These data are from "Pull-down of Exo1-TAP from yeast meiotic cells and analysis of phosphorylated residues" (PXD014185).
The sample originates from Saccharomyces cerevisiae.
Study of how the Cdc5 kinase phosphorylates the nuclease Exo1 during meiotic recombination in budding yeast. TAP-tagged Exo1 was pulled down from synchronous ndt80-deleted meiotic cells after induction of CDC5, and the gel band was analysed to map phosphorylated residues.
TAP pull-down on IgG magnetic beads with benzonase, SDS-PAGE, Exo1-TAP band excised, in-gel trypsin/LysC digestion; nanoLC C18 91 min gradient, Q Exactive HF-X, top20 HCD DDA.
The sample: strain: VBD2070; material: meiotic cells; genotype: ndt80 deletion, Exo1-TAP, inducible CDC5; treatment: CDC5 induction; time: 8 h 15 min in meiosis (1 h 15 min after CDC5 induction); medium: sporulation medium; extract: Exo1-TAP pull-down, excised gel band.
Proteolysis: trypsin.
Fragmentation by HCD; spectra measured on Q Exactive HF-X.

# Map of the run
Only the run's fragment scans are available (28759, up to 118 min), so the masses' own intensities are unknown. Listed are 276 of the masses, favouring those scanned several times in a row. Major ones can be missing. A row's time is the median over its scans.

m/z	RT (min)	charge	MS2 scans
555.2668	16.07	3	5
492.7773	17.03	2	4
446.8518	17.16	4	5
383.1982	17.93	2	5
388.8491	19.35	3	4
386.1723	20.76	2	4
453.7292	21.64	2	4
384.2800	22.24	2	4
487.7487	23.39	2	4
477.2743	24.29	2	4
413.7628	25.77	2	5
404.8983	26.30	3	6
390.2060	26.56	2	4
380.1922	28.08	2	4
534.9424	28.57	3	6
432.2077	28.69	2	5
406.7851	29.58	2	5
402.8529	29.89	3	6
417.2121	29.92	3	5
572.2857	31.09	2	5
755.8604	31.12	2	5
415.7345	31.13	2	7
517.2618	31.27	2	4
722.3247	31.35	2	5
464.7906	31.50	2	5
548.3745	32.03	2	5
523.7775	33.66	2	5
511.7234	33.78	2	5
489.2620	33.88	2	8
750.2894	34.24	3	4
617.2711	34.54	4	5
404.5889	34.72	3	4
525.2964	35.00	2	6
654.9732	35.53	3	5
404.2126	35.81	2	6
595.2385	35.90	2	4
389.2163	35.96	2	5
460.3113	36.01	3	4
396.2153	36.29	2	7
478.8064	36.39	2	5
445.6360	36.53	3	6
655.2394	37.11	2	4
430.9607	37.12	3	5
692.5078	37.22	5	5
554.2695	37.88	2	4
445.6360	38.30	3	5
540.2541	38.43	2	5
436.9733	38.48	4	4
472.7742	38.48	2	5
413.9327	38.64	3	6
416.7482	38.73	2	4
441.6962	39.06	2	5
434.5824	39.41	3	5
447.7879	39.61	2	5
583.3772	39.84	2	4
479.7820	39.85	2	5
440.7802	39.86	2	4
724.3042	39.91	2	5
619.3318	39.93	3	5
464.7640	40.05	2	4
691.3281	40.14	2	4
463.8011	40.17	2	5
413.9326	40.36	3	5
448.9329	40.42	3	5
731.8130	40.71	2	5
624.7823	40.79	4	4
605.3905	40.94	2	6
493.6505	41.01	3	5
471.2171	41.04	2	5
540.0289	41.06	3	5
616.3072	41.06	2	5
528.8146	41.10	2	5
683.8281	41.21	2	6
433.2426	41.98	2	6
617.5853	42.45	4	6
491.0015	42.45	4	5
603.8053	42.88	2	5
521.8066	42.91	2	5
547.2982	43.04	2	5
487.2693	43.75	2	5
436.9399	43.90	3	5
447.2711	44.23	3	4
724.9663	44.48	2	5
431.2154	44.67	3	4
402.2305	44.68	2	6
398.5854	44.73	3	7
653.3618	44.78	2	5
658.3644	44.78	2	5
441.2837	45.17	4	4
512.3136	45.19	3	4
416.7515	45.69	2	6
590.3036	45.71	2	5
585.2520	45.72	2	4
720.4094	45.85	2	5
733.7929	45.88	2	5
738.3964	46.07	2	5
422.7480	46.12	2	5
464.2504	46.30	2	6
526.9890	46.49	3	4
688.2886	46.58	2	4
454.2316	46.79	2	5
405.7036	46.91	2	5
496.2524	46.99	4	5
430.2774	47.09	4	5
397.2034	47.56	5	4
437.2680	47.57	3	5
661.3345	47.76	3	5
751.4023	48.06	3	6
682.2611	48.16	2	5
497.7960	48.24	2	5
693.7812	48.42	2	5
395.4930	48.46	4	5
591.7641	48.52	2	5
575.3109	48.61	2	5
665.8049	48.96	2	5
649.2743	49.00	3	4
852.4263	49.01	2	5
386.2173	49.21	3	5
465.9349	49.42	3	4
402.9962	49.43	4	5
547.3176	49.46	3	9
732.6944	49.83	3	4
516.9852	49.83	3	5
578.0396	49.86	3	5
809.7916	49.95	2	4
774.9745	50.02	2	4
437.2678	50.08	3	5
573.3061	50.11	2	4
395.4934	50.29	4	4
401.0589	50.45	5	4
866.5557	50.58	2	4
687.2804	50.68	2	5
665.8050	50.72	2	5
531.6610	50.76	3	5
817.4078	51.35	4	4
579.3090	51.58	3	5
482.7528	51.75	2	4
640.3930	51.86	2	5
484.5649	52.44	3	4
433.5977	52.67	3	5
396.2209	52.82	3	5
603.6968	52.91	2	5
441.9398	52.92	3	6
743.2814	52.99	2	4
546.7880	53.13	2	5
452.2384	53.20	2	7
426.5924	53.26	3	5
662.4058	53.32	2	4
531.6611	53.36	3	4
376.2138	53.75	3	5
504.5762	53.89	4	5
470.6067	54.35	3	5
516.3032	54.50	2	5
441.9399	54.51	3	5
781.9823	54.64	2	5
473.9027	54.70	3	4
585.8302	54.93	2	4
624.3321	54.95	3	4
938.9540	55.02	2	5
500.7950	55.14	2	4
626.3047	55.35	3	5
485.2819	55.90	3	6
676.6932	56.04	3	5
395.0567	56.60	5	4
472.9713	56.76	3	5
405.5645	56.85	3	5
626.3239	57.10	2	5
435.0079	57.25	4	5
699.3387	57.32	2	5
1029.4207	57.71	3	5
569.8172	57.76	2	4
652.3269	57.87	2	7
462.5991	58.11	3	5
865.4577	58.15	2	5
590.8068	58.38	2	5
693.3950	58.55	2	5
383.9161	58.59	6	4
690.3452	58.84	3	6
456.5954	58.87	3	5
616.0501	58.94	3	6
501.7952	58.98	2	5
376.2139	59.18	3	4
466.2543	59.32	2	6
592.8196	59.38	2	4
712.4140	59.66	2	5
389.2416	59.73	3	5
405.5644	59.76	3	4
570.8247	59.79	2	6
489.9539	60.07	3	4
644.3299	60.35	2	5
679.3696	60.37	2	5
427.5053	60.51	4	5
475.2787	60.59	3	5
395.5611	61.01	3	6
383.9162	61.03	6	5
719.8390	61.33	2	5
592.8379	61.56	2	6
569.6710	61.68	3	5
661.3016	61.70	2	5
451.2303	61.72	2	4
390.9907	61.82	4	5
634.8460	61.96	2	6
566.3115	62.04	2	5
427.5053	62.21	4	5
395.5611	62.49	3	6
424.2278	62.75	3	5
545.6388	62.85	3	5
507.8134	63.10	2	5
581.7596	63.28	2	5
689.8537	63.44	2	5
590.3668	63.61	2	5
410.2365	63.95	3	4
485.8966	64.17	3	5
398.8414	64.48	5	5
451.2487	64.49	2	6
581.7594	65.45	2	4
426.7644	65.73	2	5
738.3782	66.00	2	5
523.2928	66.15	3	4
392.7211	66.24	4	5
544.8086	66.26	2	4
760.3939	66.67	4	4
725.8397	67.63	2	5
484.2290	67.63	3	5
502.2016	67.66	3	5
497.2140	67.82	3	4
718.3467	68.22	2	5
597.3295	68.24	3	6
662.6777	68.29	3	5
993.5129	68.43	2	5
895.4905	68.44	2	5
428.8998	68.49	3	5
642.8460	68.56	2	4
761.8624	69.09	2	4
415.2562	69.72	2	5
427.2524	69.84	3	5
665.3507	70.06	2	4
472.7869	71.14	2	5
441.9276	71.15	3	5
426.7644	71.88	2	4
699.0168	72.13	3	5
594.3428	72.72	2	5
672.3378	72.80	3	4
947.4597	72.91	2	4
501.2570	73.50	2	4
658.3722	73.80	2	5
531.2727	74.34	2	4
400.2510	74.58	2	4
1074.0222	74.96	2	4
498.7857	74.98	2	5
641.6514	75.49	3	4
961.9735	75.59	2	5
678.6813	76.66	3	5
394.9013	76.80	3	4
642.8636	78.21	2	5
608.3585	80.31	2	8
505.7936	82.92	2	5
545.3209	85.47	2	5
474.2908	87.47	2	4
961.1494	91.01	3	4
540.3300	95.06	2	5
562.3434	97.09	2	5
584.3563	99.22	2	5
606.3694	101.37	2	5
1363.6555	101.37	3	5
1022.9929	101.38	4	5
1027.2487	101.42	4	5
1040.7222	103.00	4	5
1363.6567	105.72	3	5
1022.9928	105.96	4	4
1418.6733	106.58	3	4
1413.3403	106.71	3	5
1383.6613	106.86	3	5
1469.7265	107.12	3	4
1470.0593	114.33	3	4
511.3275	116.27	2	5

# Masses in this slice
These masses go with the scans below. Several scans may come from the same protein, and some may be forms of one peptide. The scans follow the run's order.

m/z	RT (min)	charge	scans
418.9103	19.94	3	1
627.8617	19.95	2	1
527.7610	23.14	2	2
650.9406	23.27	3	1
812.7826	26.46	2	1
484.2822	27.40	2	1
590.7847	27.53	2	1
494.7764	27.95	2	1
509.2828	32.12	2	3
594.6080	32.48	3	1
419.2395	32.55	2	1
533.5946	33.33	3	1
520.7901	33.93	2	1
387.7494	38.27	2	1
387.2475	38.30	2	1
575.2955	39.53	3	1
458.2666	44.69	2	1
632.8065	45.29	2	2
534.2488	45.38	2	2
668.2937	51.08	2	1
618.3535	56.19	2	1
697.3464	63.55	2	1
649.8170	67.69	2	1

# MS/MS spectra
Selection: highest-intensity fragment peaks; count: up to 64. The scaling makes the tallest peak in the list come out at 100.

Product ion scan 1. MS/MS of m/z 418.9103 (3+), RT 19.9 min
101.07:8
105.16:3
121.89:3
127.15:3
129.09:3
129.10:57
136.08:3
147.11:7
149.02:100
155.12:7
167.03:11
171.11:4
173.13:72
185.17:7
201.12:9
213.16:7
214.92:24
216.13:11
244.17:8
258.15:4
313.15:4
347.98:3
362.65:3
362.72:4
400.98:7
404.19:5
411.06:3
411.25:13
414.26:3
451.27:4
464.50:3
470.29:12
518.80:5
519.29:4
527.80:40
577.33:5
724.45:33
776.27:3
Sequence: TVDSKPNRLPK (very high)
Ions assigned: 129.10: y1-H2O; 147.11: y1; 173.13: a2; 201.12: b2; 244.17: y2; 362.72: y6^2; 470.29: y8^2; 518.80: y9-H2O^2; 519.29: y9-NH3^2; 527.80: y9^2; 577.33: y10^2; 724.45: y6

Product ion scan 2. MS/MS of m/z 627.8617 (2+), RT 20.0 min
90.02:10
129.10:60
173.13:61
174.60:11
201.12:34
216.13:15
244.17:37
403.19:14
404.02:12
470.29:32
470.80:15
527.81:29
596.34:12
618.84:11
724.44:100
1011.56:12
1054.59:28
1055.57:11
The same neutral mass as scan 1, in a different charge state and at about the same time. Shared peaks include scan 1's b2, y2, y6, y8^2 and y9^2.
Sequence: TVDSKPNRLPK (very high)
Ions assigned: 129.10: y1-H2O; 173.13: a2; 201.12: b2; 216.13: int SK; 244.17: y2; 403.19: b4; 470.29: y8^2; 527.81: y9^2; 724.44: y6; 1011.56: b9; 1054.59: y9

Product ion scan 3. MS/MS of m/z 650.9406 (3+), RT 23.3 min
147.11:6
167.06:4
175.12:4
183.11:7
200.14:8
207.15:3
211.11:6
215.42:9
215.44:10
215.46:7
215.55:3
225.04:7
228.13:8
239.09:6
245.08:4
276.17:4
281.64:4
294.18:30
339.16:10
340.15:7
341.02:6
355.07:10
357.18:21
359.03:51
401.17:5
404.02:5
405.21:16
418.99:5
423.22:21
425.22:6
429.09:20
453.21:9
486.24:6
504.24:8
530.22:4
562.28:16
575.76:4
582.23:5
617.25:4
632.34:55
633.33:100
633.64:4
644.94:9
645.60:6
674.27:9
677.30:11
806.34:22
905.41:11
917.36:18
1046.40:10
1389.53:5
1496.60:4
Sequence: REDESGQDEVEDHYSR (very high)
Ions assigned: 175.12: y1; 281.64: y4^2; 401.17: b3; 425.22: y3; 453.21: y7^2; 530.22: b4; 562.28: y4; 617.25: b5; 644.94: parent-H2O^3; 674.27: b6; 677.30: y5; 806.34: y6; 905.41: y7; 917.36: b8; 1046.40: b9; 1389.53: b12

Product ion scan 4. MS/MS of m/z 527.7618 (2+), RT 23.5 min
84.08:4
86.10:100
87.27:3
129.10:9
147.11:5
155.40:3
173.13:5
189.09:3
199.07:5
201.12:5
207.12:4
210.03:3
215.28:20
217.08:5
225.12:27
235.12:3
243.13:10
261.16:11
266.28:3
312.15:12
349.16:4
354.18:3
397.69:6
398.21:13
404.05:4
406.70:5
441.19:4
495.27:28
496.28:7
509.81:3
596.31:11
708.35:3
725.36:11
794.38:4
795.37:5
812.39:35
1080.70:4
Sequence: [Acetyl]-SISETPHNK (very high)
Ions assigned: 84.08: K-NH3 immonium; 86.10: L/I immonium; 129.10: y1-H2O; 147.11: y1; 173.13: int IS-CO; 189.09: int SE-CO; 199.07: int SE-H2O; 201.12: int IS; 207.12: int PH-CO; 217.08: int SE; 225.12: b2-H2O; 235.12: int PH; 243.13: b2; 261.16: y2; 312.15: b3-H2O; 349.16: int PHN; 354.18: y6-H2O^2; 397.69: b7^2; 398.21: y3; 406.70: y7^2; 441.19: b4-H2O; 495.27: y4; 596.31: y5; 725.36: y6; 795.37: y7-NH3; 812.39: y7

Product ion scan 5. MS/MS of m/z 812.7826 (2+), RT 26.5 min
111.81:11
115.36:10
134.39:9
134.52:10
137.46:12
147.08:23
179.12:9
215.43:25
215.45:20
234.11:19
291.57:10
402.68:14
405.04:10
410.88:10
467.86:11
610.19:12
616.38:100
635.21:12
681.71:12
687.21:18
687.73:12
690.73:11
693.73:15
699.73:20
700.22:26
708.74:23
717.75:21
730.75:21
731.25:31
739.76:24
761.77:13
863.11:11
Sequence: no peptide assigned

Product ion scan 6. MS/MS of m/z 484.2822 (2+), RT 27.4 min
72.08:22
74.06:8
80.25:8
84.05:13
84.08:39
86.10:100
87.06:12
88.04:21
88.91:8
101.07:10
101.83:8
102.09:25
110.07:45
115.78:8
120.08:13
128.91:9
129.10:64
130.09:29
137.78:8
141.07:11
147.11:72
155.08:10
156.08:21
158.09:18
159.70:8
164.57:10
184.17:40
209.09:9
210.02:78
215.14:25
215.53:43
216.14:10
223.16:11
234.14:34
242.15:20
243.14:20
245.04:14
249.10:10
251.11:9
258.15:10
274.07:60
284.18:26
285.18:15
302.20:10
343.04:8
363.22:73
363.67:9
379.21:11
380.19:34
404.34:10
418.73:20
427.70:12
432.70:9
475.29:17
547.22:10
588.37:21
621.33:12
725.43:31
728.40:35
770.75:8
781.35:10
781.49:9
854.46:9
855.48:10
Sequence: LEHIQISK (very high)
Ions assigned: 84.05: E-H2O immonium; 84.08: K-NH3 immonium; 86.10: L/I immonium; 101.07: Q immonium; 110.07: H immonium; 129.10: y1-H2O; 130.09: y1-NH3; 147.11: y1; 215.14: a2; 216.14: y2-H2O; 234.14: y2; 243.14: b2; 363.22: y6^2; 379.21: int HIQ; 380.19: b3; 418.73: y7-H2O^2; 475.29: y4; 588.37: y5; 621.33: b5; 725.43: y6; 854.46: y7

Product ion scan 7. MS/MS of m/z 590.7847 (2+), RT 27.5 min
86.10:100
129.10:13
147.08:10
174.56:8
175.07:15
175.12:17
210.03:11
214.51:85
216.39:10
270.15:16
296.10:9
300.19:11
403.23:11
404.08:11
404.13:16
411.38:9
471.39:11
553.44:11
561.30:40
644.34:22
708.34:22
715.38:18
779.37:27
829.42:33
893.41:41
Sequence: SSINAM[Oxidation]SAVER (very high)
Ions assigned: 86.10: L/I immonium; 147.08: a2; 175.07: b2; 175.12: y1; 270.15: b3-H2O; 403.23: y3; 561.30: y5; 708.34: y6; 779.37: y7; 829.42: y8-CH4SO; 893.41: y8

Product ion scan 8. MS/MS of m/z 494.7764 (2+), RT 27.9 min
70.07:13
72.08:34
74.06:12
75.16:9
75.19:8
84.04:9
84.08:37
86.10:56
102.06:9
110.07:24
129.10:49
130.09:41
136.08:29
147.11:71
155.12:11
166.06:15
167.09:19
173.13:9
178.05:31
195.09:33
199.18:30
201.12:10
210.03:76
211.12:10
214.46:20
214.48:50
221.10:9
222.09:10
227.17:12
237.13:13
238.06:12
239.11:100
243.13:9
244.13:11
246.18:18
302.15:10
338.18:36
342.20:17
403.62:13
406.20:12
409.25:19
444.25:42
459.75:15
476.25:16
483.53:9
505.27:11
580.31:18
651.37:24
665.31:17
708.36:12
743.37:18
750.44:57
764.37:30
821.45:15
Sequence: THVIEYVK (very high)
Ions assigned: 72.08: V immonium; 74.06: a1; 84.04: E-H2O immonium; 84.08: K-NH3 immonium; 86.10: L/I immonium; 102.06: E immonium; 110.07: H immonium; 129.10: y1-H2O; 130.09: y1-NH3; 136.08: Y immonium; 147.11: y1; 211.12: a2; 221.10: b2-H2O; 237.13: int HV; 239.11: b2; 243.13: int IE; 246.18: y2; 338.18: b3; 342.20: int VIE; 406.20: int IEY; 409.25: y3; 444.25: y7^2; 505.27: int VIEY; 580.31: b5; 651.37: y5; 743.37: b6; 750.44: y6

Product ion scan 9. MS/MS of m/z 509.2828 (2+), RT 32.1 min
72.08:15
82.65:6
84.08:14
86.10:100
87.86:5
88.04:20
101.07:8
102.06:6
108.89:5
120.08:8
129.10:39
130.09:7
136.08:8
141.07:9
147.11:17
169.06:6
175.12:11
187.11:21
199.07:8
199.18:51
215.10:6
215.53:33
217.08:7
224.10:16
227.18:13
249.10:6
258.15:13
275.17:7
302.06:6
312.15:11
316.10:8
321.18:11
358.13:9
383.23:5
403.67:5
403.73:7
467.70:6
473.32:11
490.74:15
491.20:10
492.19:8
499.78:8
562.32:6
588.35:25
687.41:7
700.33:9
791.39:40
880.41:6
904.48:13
Sequence: LLNDQISSK (very high)
Ions assigned: 84.08: K-NH3 immonium; 86.10: L/I immonium; 88.04: D immonium; 101.07: Q immonium; 129.10: y1-H2O; 130.09: y1-NH3; 147.11: y1; 199.18: a2; 227.18: b2; 321.18: y3; 358.13: int NDQ; 562.32: y5; 791.39: y7; 904.48: y8

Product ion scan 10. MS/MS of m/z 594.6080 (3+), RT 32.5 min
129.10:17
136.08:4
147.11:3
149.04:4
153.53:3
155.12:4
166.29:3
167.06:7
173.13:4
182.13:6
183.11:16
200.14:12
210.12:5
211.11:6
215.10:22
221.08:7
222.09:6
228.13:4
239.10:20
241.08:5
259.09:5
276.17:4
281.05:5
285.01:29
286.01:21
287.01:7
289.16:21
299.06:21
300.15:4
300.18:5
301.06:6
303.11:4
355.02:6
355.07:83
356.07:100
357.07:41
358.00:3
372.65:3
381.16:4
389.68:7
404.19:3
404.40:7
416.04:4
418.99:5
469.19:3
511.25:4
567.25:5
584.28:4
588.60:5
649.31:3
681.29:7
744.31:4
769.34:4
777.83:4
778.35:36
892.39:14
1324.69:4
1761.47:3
Sequence: QVEEEFKNPNYDNR (very high)
Ions assigned: 136.08: Y immonium; 200.14: a2; 210.12: b2-H2O; 211.11: b2-NH3; 228.13: b2; 289.16: y2; 381.16: y6-NH3^2; 389.68: y6^2; 404.19: y3; 469.19: b4-NH3; 567.25: y4; 584.28: y9^2; 588.60: parent-H2O^3; 681.29: y5; 744.31: b6-H2O; 769.34: y12-NH3^2; 778.35: y6; 892.39: y7

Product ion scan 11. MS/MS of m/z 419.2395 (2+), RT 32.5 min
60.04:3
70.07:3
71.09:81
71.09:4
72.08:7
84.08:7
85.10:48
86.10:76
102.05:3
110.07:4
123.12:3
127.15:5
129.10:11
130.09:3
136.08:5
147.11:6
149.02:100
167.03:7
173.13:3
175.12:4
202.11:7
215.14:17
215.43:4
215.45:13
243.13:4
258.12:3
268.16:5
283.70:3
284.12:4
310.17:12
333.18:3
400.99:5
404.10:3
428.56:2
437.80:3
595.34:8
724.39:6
Sequence: IEATIYK (low)
Ions assigned: 84.08: K-NH3 immonium; 86.10: L/I immonium; 102.05: E immonium; 129.10: y1-H2O; 130.09: y1-NH3; 136.08: Y immonium; 147.11: y1; 215.14: a2; 243.13: b2; 310.17: y2; 595.34: y5; 724.39: y6

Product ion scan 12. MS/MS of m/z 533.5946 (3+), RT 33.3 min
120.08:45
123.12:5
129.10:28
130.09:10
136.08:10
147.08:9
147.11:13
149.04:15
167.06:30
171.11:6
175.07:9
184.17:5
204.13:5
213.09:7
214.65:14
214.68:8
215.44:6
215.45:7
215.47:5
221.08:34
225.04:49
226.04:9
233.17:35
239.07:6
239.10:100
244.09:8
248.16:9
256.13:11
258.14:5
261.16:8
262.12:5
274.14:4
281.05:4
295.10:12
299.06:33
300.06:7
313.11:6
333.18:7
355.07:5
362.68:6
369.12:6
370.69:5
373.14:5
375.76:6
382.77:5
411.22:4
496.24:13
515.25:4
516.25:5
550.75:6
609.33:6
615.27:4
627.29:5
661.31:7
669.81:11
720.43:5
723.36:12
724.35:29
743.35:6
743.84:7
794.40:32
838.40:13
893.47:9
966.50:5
Sequence: LFNEEKNPSEYTK (very high)
Ions assigned: 120.08: F immonium; 129.10: y1-H2O; 130.09: y1-NH3; 136.08: Y immonium; 147.11: y1; 233.17: a2; 248.16: y2; 261.16: b2; 362.68: y6^2; 373.14: int NEE; 411.22: y3; 615.27: b5-H2O; 627.29: y5; 661.31: y11-NH3^2; 669.81: y11^2; 724.35: y6; 743.35: y12^2; 743.84: y12^2 M+1; 838.40: y7; 966.50: y8
Probably mixed in: SSVANIYEGK [z=2] - 175.07: b2; 204.13: y2; 274.14: b3; 333.18: y3; 496.24: y4; 609.33: y5; 723.36: y6; 794.40: y7; 893.47: y8

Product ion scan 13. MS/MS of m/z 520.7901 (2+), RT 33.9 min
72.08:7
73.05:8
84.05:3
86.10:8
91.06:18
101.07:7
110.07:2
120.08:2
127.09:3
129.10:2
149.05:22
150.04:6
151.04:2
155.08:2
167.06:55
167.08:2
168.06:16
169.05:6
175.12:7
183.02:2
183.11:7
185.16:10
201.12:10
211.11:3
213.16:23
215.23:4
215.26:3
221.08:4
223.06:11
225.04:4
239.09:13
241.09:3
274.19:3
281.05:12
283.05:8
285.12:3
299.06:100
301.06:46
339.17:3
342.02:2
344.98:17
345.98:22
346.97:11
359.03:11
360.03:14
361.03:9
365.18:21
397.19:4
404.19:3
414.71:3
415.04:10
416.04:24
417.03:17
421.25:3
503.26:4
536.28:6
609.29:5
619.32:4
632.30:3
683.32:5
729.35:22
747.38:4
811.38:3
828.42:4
Sequence: IVVPEGSPSR (very high)
Ions assigned: 72.08: V immonium; 84.05: E-H2O immonium; 86.10: L/I immonium; 175.12: y1; 185.16: a2; 213.16: b2; 365.18: y7^2; 414.71: y8^2; 503.26: y5; 632.30: y6; 729.35: y7; 828.42: y8

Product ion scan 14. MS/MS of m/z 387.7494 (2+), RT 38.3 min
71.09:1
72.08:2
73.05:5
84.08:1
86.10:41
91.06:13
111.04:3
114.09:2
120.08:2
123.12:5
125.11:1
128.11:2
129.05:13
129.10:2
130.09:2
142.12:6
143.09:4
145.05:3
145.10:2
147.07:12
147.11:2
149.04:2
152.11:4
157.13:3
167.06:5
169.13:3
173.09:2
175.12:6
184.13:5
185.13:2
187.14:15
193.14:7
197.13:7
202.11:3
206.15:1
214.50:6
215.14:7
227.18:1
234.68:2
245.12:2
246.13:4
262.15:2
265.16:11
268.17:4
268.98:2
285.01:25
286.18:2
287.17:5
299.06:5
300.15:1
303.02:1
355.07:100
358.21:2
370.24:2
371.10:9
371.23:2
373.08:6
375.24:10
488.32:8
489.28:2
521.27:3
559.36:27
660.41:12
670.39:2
Sequence: LTAILSR via the M+1 peak (high)
Ions assigned: 86.10: L/I immonium; 175.12: y1; 187.14: a2; 197.13: b2-H2O; 215.14: b2; 245.12: y2-NH3; 262.15: y2; 268.17: b3-H2O; 286.18: b3; 358.21: y3-NH3; 375.24: y3; 488.32: y4; 559.36: y5; 660.41: y6

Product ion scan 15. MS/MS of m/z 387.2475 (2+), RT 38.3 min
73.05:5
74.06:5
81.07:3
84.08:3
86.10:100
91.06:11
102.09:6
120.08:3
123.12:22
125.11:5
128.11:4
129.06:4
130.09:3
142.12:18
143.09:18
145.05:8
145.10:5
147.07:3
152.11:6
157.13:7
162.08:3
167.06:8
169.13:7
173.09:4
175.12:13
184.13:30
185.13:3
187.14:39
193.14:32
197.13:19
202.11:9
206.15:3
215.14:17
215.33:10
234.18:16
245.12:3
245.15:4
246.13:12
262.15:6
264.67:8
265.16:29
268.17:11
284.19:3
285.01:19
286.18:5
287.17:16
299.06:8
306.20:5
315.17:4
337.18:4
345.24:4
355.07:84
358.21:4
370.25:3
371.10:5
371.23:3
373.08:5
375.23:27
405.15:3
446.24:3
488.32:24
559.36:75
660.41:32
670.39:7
Sequence: LTAILSR (high); alternatively LTALLSR (very low)
I/L variants: identical fragment masses.
Ions assigned (best match): 74.06: T immonium; 86.10: L/I immonium; 145.10: int TA-CO; 157.13: int AI-CO; 173.09: int TA; 175.12: y1; 185.13: int AI; 187.14: a2; 197.13: b2-H2O; 215.14: b2; 245.12: y2-NH3; 262.15: y2; 268.17: b3-H2O; 286.18: b3; 358.21: y3-NH3; 375.23: y3; 488.32: y4; 559.36: y5; 660.41: y6

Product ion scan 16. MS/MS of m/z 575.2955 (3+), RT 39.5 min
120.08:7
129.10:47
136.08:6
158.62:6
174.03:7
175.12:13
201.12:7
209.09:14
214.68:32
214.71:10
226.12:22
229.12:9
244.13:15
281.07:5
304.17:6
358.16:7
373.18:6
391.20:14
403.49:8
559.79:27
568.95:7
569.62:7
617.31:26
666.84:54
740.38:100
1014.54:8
Sequence: DKFVDSTVEEERLR via the M+1 peak (high)
Ions assigned: 120.08: F immonium; 175.12: y1; 201.12: int TV; 226.12: b2-H2O; 229.12: int VE; 244.13: b2; 373.18: b3-H2O; 391.20: b3; 559.79: y9^2; 568.95: parent-H2O^3; 617.31: y10^2; 666.84: y11^2; 740.38: y12^2

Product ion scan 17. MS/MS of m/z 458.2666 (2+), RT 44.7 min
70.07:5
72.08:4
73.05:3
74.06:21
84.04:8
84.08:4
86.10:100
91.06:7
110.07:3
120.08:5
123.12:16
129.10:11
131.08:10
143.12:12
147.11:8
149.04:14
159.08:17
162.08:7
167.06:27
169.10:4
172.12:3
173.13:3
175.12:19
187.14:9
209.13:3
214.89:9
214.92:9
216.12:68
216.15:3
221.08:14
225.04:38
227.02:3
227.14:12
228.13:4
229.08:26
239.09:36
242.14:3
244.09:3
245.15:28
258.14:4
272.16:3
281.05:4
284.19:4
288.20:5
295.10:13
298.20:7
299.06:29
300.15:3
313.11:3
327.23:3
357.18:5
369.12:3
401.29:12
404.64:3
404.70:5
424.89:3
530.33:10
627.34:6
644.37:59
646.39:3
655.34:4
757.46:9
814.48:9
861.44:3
Sequence: TGINEIIR (very high)
Ions assigned: 74.06: a1; 84.04: E-H2O immonium; 86.10: L/I immonium; 131.08: a2; 159.08: b2; 175.12: y1; 272.16: b3; 288.20: y2; 357.18: int INE; 401.29: y3; 530.33: y4; 627.34: y5-NH3; 644.37: y5; 757.46: y6; 814.48: y7

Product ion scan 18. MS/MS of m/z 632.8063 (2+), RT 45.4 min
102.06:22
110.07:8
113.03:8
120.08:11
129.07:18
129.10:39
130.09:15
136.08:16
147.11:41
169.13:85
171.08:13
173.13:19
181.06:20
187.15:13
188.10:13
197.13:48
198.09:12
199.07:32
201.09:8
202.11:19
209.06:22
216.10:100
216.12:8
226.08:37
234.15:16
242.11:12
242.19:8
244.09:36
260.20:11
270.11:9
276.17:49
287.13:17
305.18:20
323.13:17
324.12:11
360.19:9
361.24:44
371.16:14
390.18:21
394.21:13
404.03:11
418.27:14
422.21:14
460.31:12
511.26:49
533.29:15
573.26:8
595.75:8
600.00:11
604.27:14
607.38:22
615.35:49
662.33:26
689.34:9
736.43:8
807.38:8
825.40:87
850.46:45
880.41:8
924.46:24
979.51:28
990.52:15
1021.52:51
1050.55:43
Sequence: ENPVYEDIASK (very high)
Ions assigned: 102.06: a1; 129.10: y1-H2O; 130.09: y1-NH3; 136.08: Y immonium; 147.11: y1; 169.13: int PV-CO; 197.13: int PV; 216.10: a2; 226.08: b2-H2O; 234.15: y2; 244.09: b2; 305.18: y3; 323.13: b3-H2O; 324.12: b3-NH3; 418.27: y4; 422.21: b4-H2O; 511.26: y9^2; 533.29: y5; 604.27: int PVYED; 662.33: y6; 825.40: y7; 924.46: y8; 1021.52: y9
Probably mixed in: TNAENEFVTIK [z=2] - 260.20: y2; 287.13: b3; 361.24: y3; 460.31: y4; 607.38: y5; 736.43: y6; 850.46: y7; 979.51: y8; 1050.55: y9

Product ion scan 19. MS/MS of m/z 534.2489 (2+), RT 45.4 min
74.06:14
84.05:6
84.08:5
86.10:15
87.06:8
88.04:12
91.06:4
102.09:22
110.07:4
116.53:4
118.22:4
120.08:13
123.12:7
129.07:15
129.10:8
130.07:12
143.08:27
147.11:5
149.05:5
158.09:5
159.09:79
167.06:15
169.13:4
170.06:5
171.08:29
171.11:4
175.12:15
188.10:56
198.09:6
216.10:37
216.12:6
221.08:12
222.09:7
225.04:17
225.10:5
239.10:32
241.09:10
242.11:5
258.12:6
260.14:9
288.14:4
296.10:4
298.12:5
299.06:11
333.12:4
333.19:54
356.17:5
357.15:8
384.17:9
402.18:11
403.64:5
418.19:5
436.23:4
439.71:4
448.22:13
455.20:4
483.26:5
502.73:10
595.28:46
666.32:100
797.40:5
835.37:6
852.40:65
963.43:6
Sequence: NTWAFDGTR (very high)
Ions assigned: 74.06: T immonium; 87.06: a1; 88.04: D immonium; 120.08: F immonium; 158.09: y1-NH3; 159.09: W immonium; 175.12: y1; 188.10: a2; 198.09: b2-H2O; 216.10: b2; 258.12: int WA; 260.14: int TW-CO; 288.14: int TW; 333.19: y3; 384.17: b3-H2O; 402.18: b3; 418.19: y7-NH3^2; 448.22: y4; 455.20: b4-H2O; 595.28: y5; 666.32: y6; 835.37: y7-NH3; 852.40: y7

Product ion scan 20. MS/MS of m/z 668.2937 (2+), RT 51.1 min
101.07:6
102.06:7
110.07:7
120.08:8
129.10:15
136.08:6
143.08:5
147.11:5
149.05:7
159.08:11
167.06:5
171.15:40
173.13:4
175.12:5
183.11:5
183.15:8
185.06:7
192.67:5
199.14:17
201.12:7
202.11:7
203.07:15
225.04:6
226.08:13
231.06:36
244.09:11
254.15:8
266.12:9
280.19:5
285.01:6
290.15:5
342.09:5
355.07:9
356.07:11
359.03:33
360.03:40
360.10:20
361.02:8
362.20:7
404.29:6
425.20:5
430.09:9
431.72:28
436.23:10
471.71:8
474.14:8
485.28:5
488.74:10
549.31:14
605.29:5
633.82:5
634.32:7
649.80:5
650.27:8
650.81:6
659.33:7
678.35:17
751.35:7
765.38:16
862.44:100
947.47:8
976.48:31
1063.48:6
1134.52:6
Sequence: DDENPSELNFR (very high)
Ions assigned: 102.06: E immonium; 120.08: F immonium; 175.12: y1; 203.07: a2; 226.08: int EN-H2O; 231.06: b2; 244.09: int EN; 342.09: b3-H2O; 360.10: b3; 431.72: y7^2; 436.23: y3; 474.14: b4; 488.74: y8^2; 549.31: y4; 678.35: y5; 765.38: y6; 862.44: y7; 976.48: y8

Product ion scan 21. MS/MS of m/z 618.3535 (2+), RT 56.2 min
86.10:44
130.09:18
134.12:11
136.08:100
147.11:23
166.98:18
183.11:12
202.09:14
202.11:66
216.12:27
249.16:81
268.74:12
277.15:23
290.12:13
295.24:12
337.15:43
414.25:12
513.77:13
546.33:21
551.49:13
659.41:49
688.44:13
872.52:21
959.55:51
Sequence: YLSNVLASQIK (very high)
Ions assigned: 86.10: L/I immonium; 130.09: y1-NH3; 136.08: Y immonium; 147.11: y1; 249.16: a2; 277.15: b2; 546.33: y5; 659.41: y6; 872.52: y8; 959.55: y9

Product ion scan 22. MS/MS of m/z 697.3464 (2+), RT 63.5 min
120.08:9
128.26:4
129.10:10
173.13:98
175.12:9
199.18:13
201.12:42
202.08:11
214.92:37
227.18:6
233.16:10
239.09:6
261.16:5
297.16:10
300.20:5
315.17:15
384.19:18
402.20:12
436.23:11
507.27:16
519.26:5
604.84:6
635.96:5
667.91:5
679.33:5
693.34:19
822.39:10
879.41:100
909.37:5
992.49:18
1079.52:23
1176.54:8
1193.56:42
Sequence: TVNSIGEWAFNR (very high)
Ions assigned: 120.08: F immonium; 173.13: a2; 175.12: y1; 201.12: b2; 202.08: int NS; 297.16: b3-H2O; 315.17: b3; 384.19: b4-H2O; 402.20: b4; 436.23: y3; 507.27: y4; 693.34: y5; 822.39: y6; 879.41: y7; 992.49: y8; 1079.52: y9; 1176.54: y10-NH3; 1193.56: y10

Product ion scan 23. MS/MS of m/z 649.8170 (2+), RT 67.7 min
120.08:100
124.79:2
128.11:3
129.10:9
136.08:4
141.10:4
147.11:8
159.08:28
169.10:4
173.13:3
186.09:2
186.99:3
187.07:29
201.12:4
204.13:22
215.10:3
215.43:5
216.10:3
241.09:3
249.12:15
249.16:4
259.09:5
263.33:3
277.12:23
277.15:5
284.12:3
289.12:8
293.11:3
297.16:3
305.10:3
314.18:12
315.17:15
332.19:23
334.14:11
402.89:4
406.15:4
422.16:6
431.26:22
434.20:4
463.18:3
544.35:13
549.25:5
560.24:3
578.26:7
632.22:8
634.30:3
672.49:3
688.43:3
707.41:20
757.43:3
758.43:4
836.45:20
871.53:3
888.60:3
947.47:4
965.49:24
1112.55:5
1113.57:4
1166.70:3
Sequence: DAFEEYLVQGK (very high)
Ions assigned: 120.08: F immonium; 129.10: y1-H2O; 136.08: Y immonium; 147.11: y1; 159.08: a2; 187.07: b2; 204.13: y2; 249.12: int FE-CO; 259.09: int EE; 277.12: int FE; 293.11: int EY; 314.18: y3-H2O; 315.17: y3-NH3; 332.19: y3; 334.14: b3; 422.16: int EEY; 431.26: y4; 463.18: b4; 544.35: y5; 707.41: y6; 836.45: y7; 965.49: y8

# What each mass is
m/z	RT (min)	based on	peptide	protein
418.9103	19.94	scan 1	TVDSKPNRLPK	GIS4
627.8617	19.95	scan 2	TVDSKPNRLPK	GIS4
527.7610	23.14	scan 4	[Acetyl]-SISETPHNK	VPS54
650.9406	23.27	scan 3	REDESGQDEVEDHYSR	GIS4
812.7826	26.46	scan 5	unknown	-
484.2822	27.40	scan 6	LEHIQISK	GIS4
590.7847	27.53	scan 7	SSINAM[Oxidation]SAVER	GIS4
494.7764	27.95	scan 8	THVIEYVK	VPS54
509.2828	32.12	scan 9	LLNDQISSK	BRO1
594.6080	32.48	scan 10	QVEEEFKNPNYDNR	GIS4
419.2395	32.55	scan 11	IEATIYK (only a guess)	BRO1, if the peptide is right
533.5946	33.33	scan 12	LFNEEKNPSEYTK	YMR196W
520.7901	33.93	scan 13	IVVPEGSPSR	VPS54
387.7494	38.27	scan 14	LTAILSR via the M+1 peak	YMR196W (or a close relative)
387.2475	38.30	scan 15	LTAILSR	YMR196W (or a close relative)
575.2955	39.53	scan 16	DKFVDSTVEEERLR via the M+1 peak	YMR196W
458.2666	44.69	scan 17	TGINEIIR	VPS54
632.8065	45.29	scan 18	ENPVYEDIASK	YMR196W
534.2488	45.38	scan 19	NTWAFDGTR	YMR196W
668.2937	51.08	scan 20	DDENPSELNFR	YMR196W
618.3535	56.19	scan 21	YLSNVLASQIK	VPS54
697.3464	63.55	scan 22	TVNSIGEWAFNR	GIS4
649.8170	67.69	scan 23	DAFEEYLVQGK	YMR196W

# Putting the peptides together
- Scans 1, 2, 3, 6, 7, 10 and 22: 6 peptides of Protein GIS4 (GIS4, Q04233). These scans cover residues 95-102, 246-256, 300-315, 530-543, 619-630 and 707-717 of its 774 residues.
- Scans 4, 8, 13, 17 and 21: 5 peptides of Vacuolar protein sorting-associated protein 54 (VPS54, Q12071). These scans cover residues 2-10, 23-32, 150-157, 601-608 and 658-668 of its 889 residues.
- Scans 12, 14, 15, 16, 18, 19, 20 and 23: 7 peptides of Uncharacterized protein YMR196W (YMR196W, Q04336). These scans cover residues 6-19, 192-202, 226-234, 304-327, 632-642 and 765-771 of its 1088 residues. 1 of the peptides could also come from a close relative.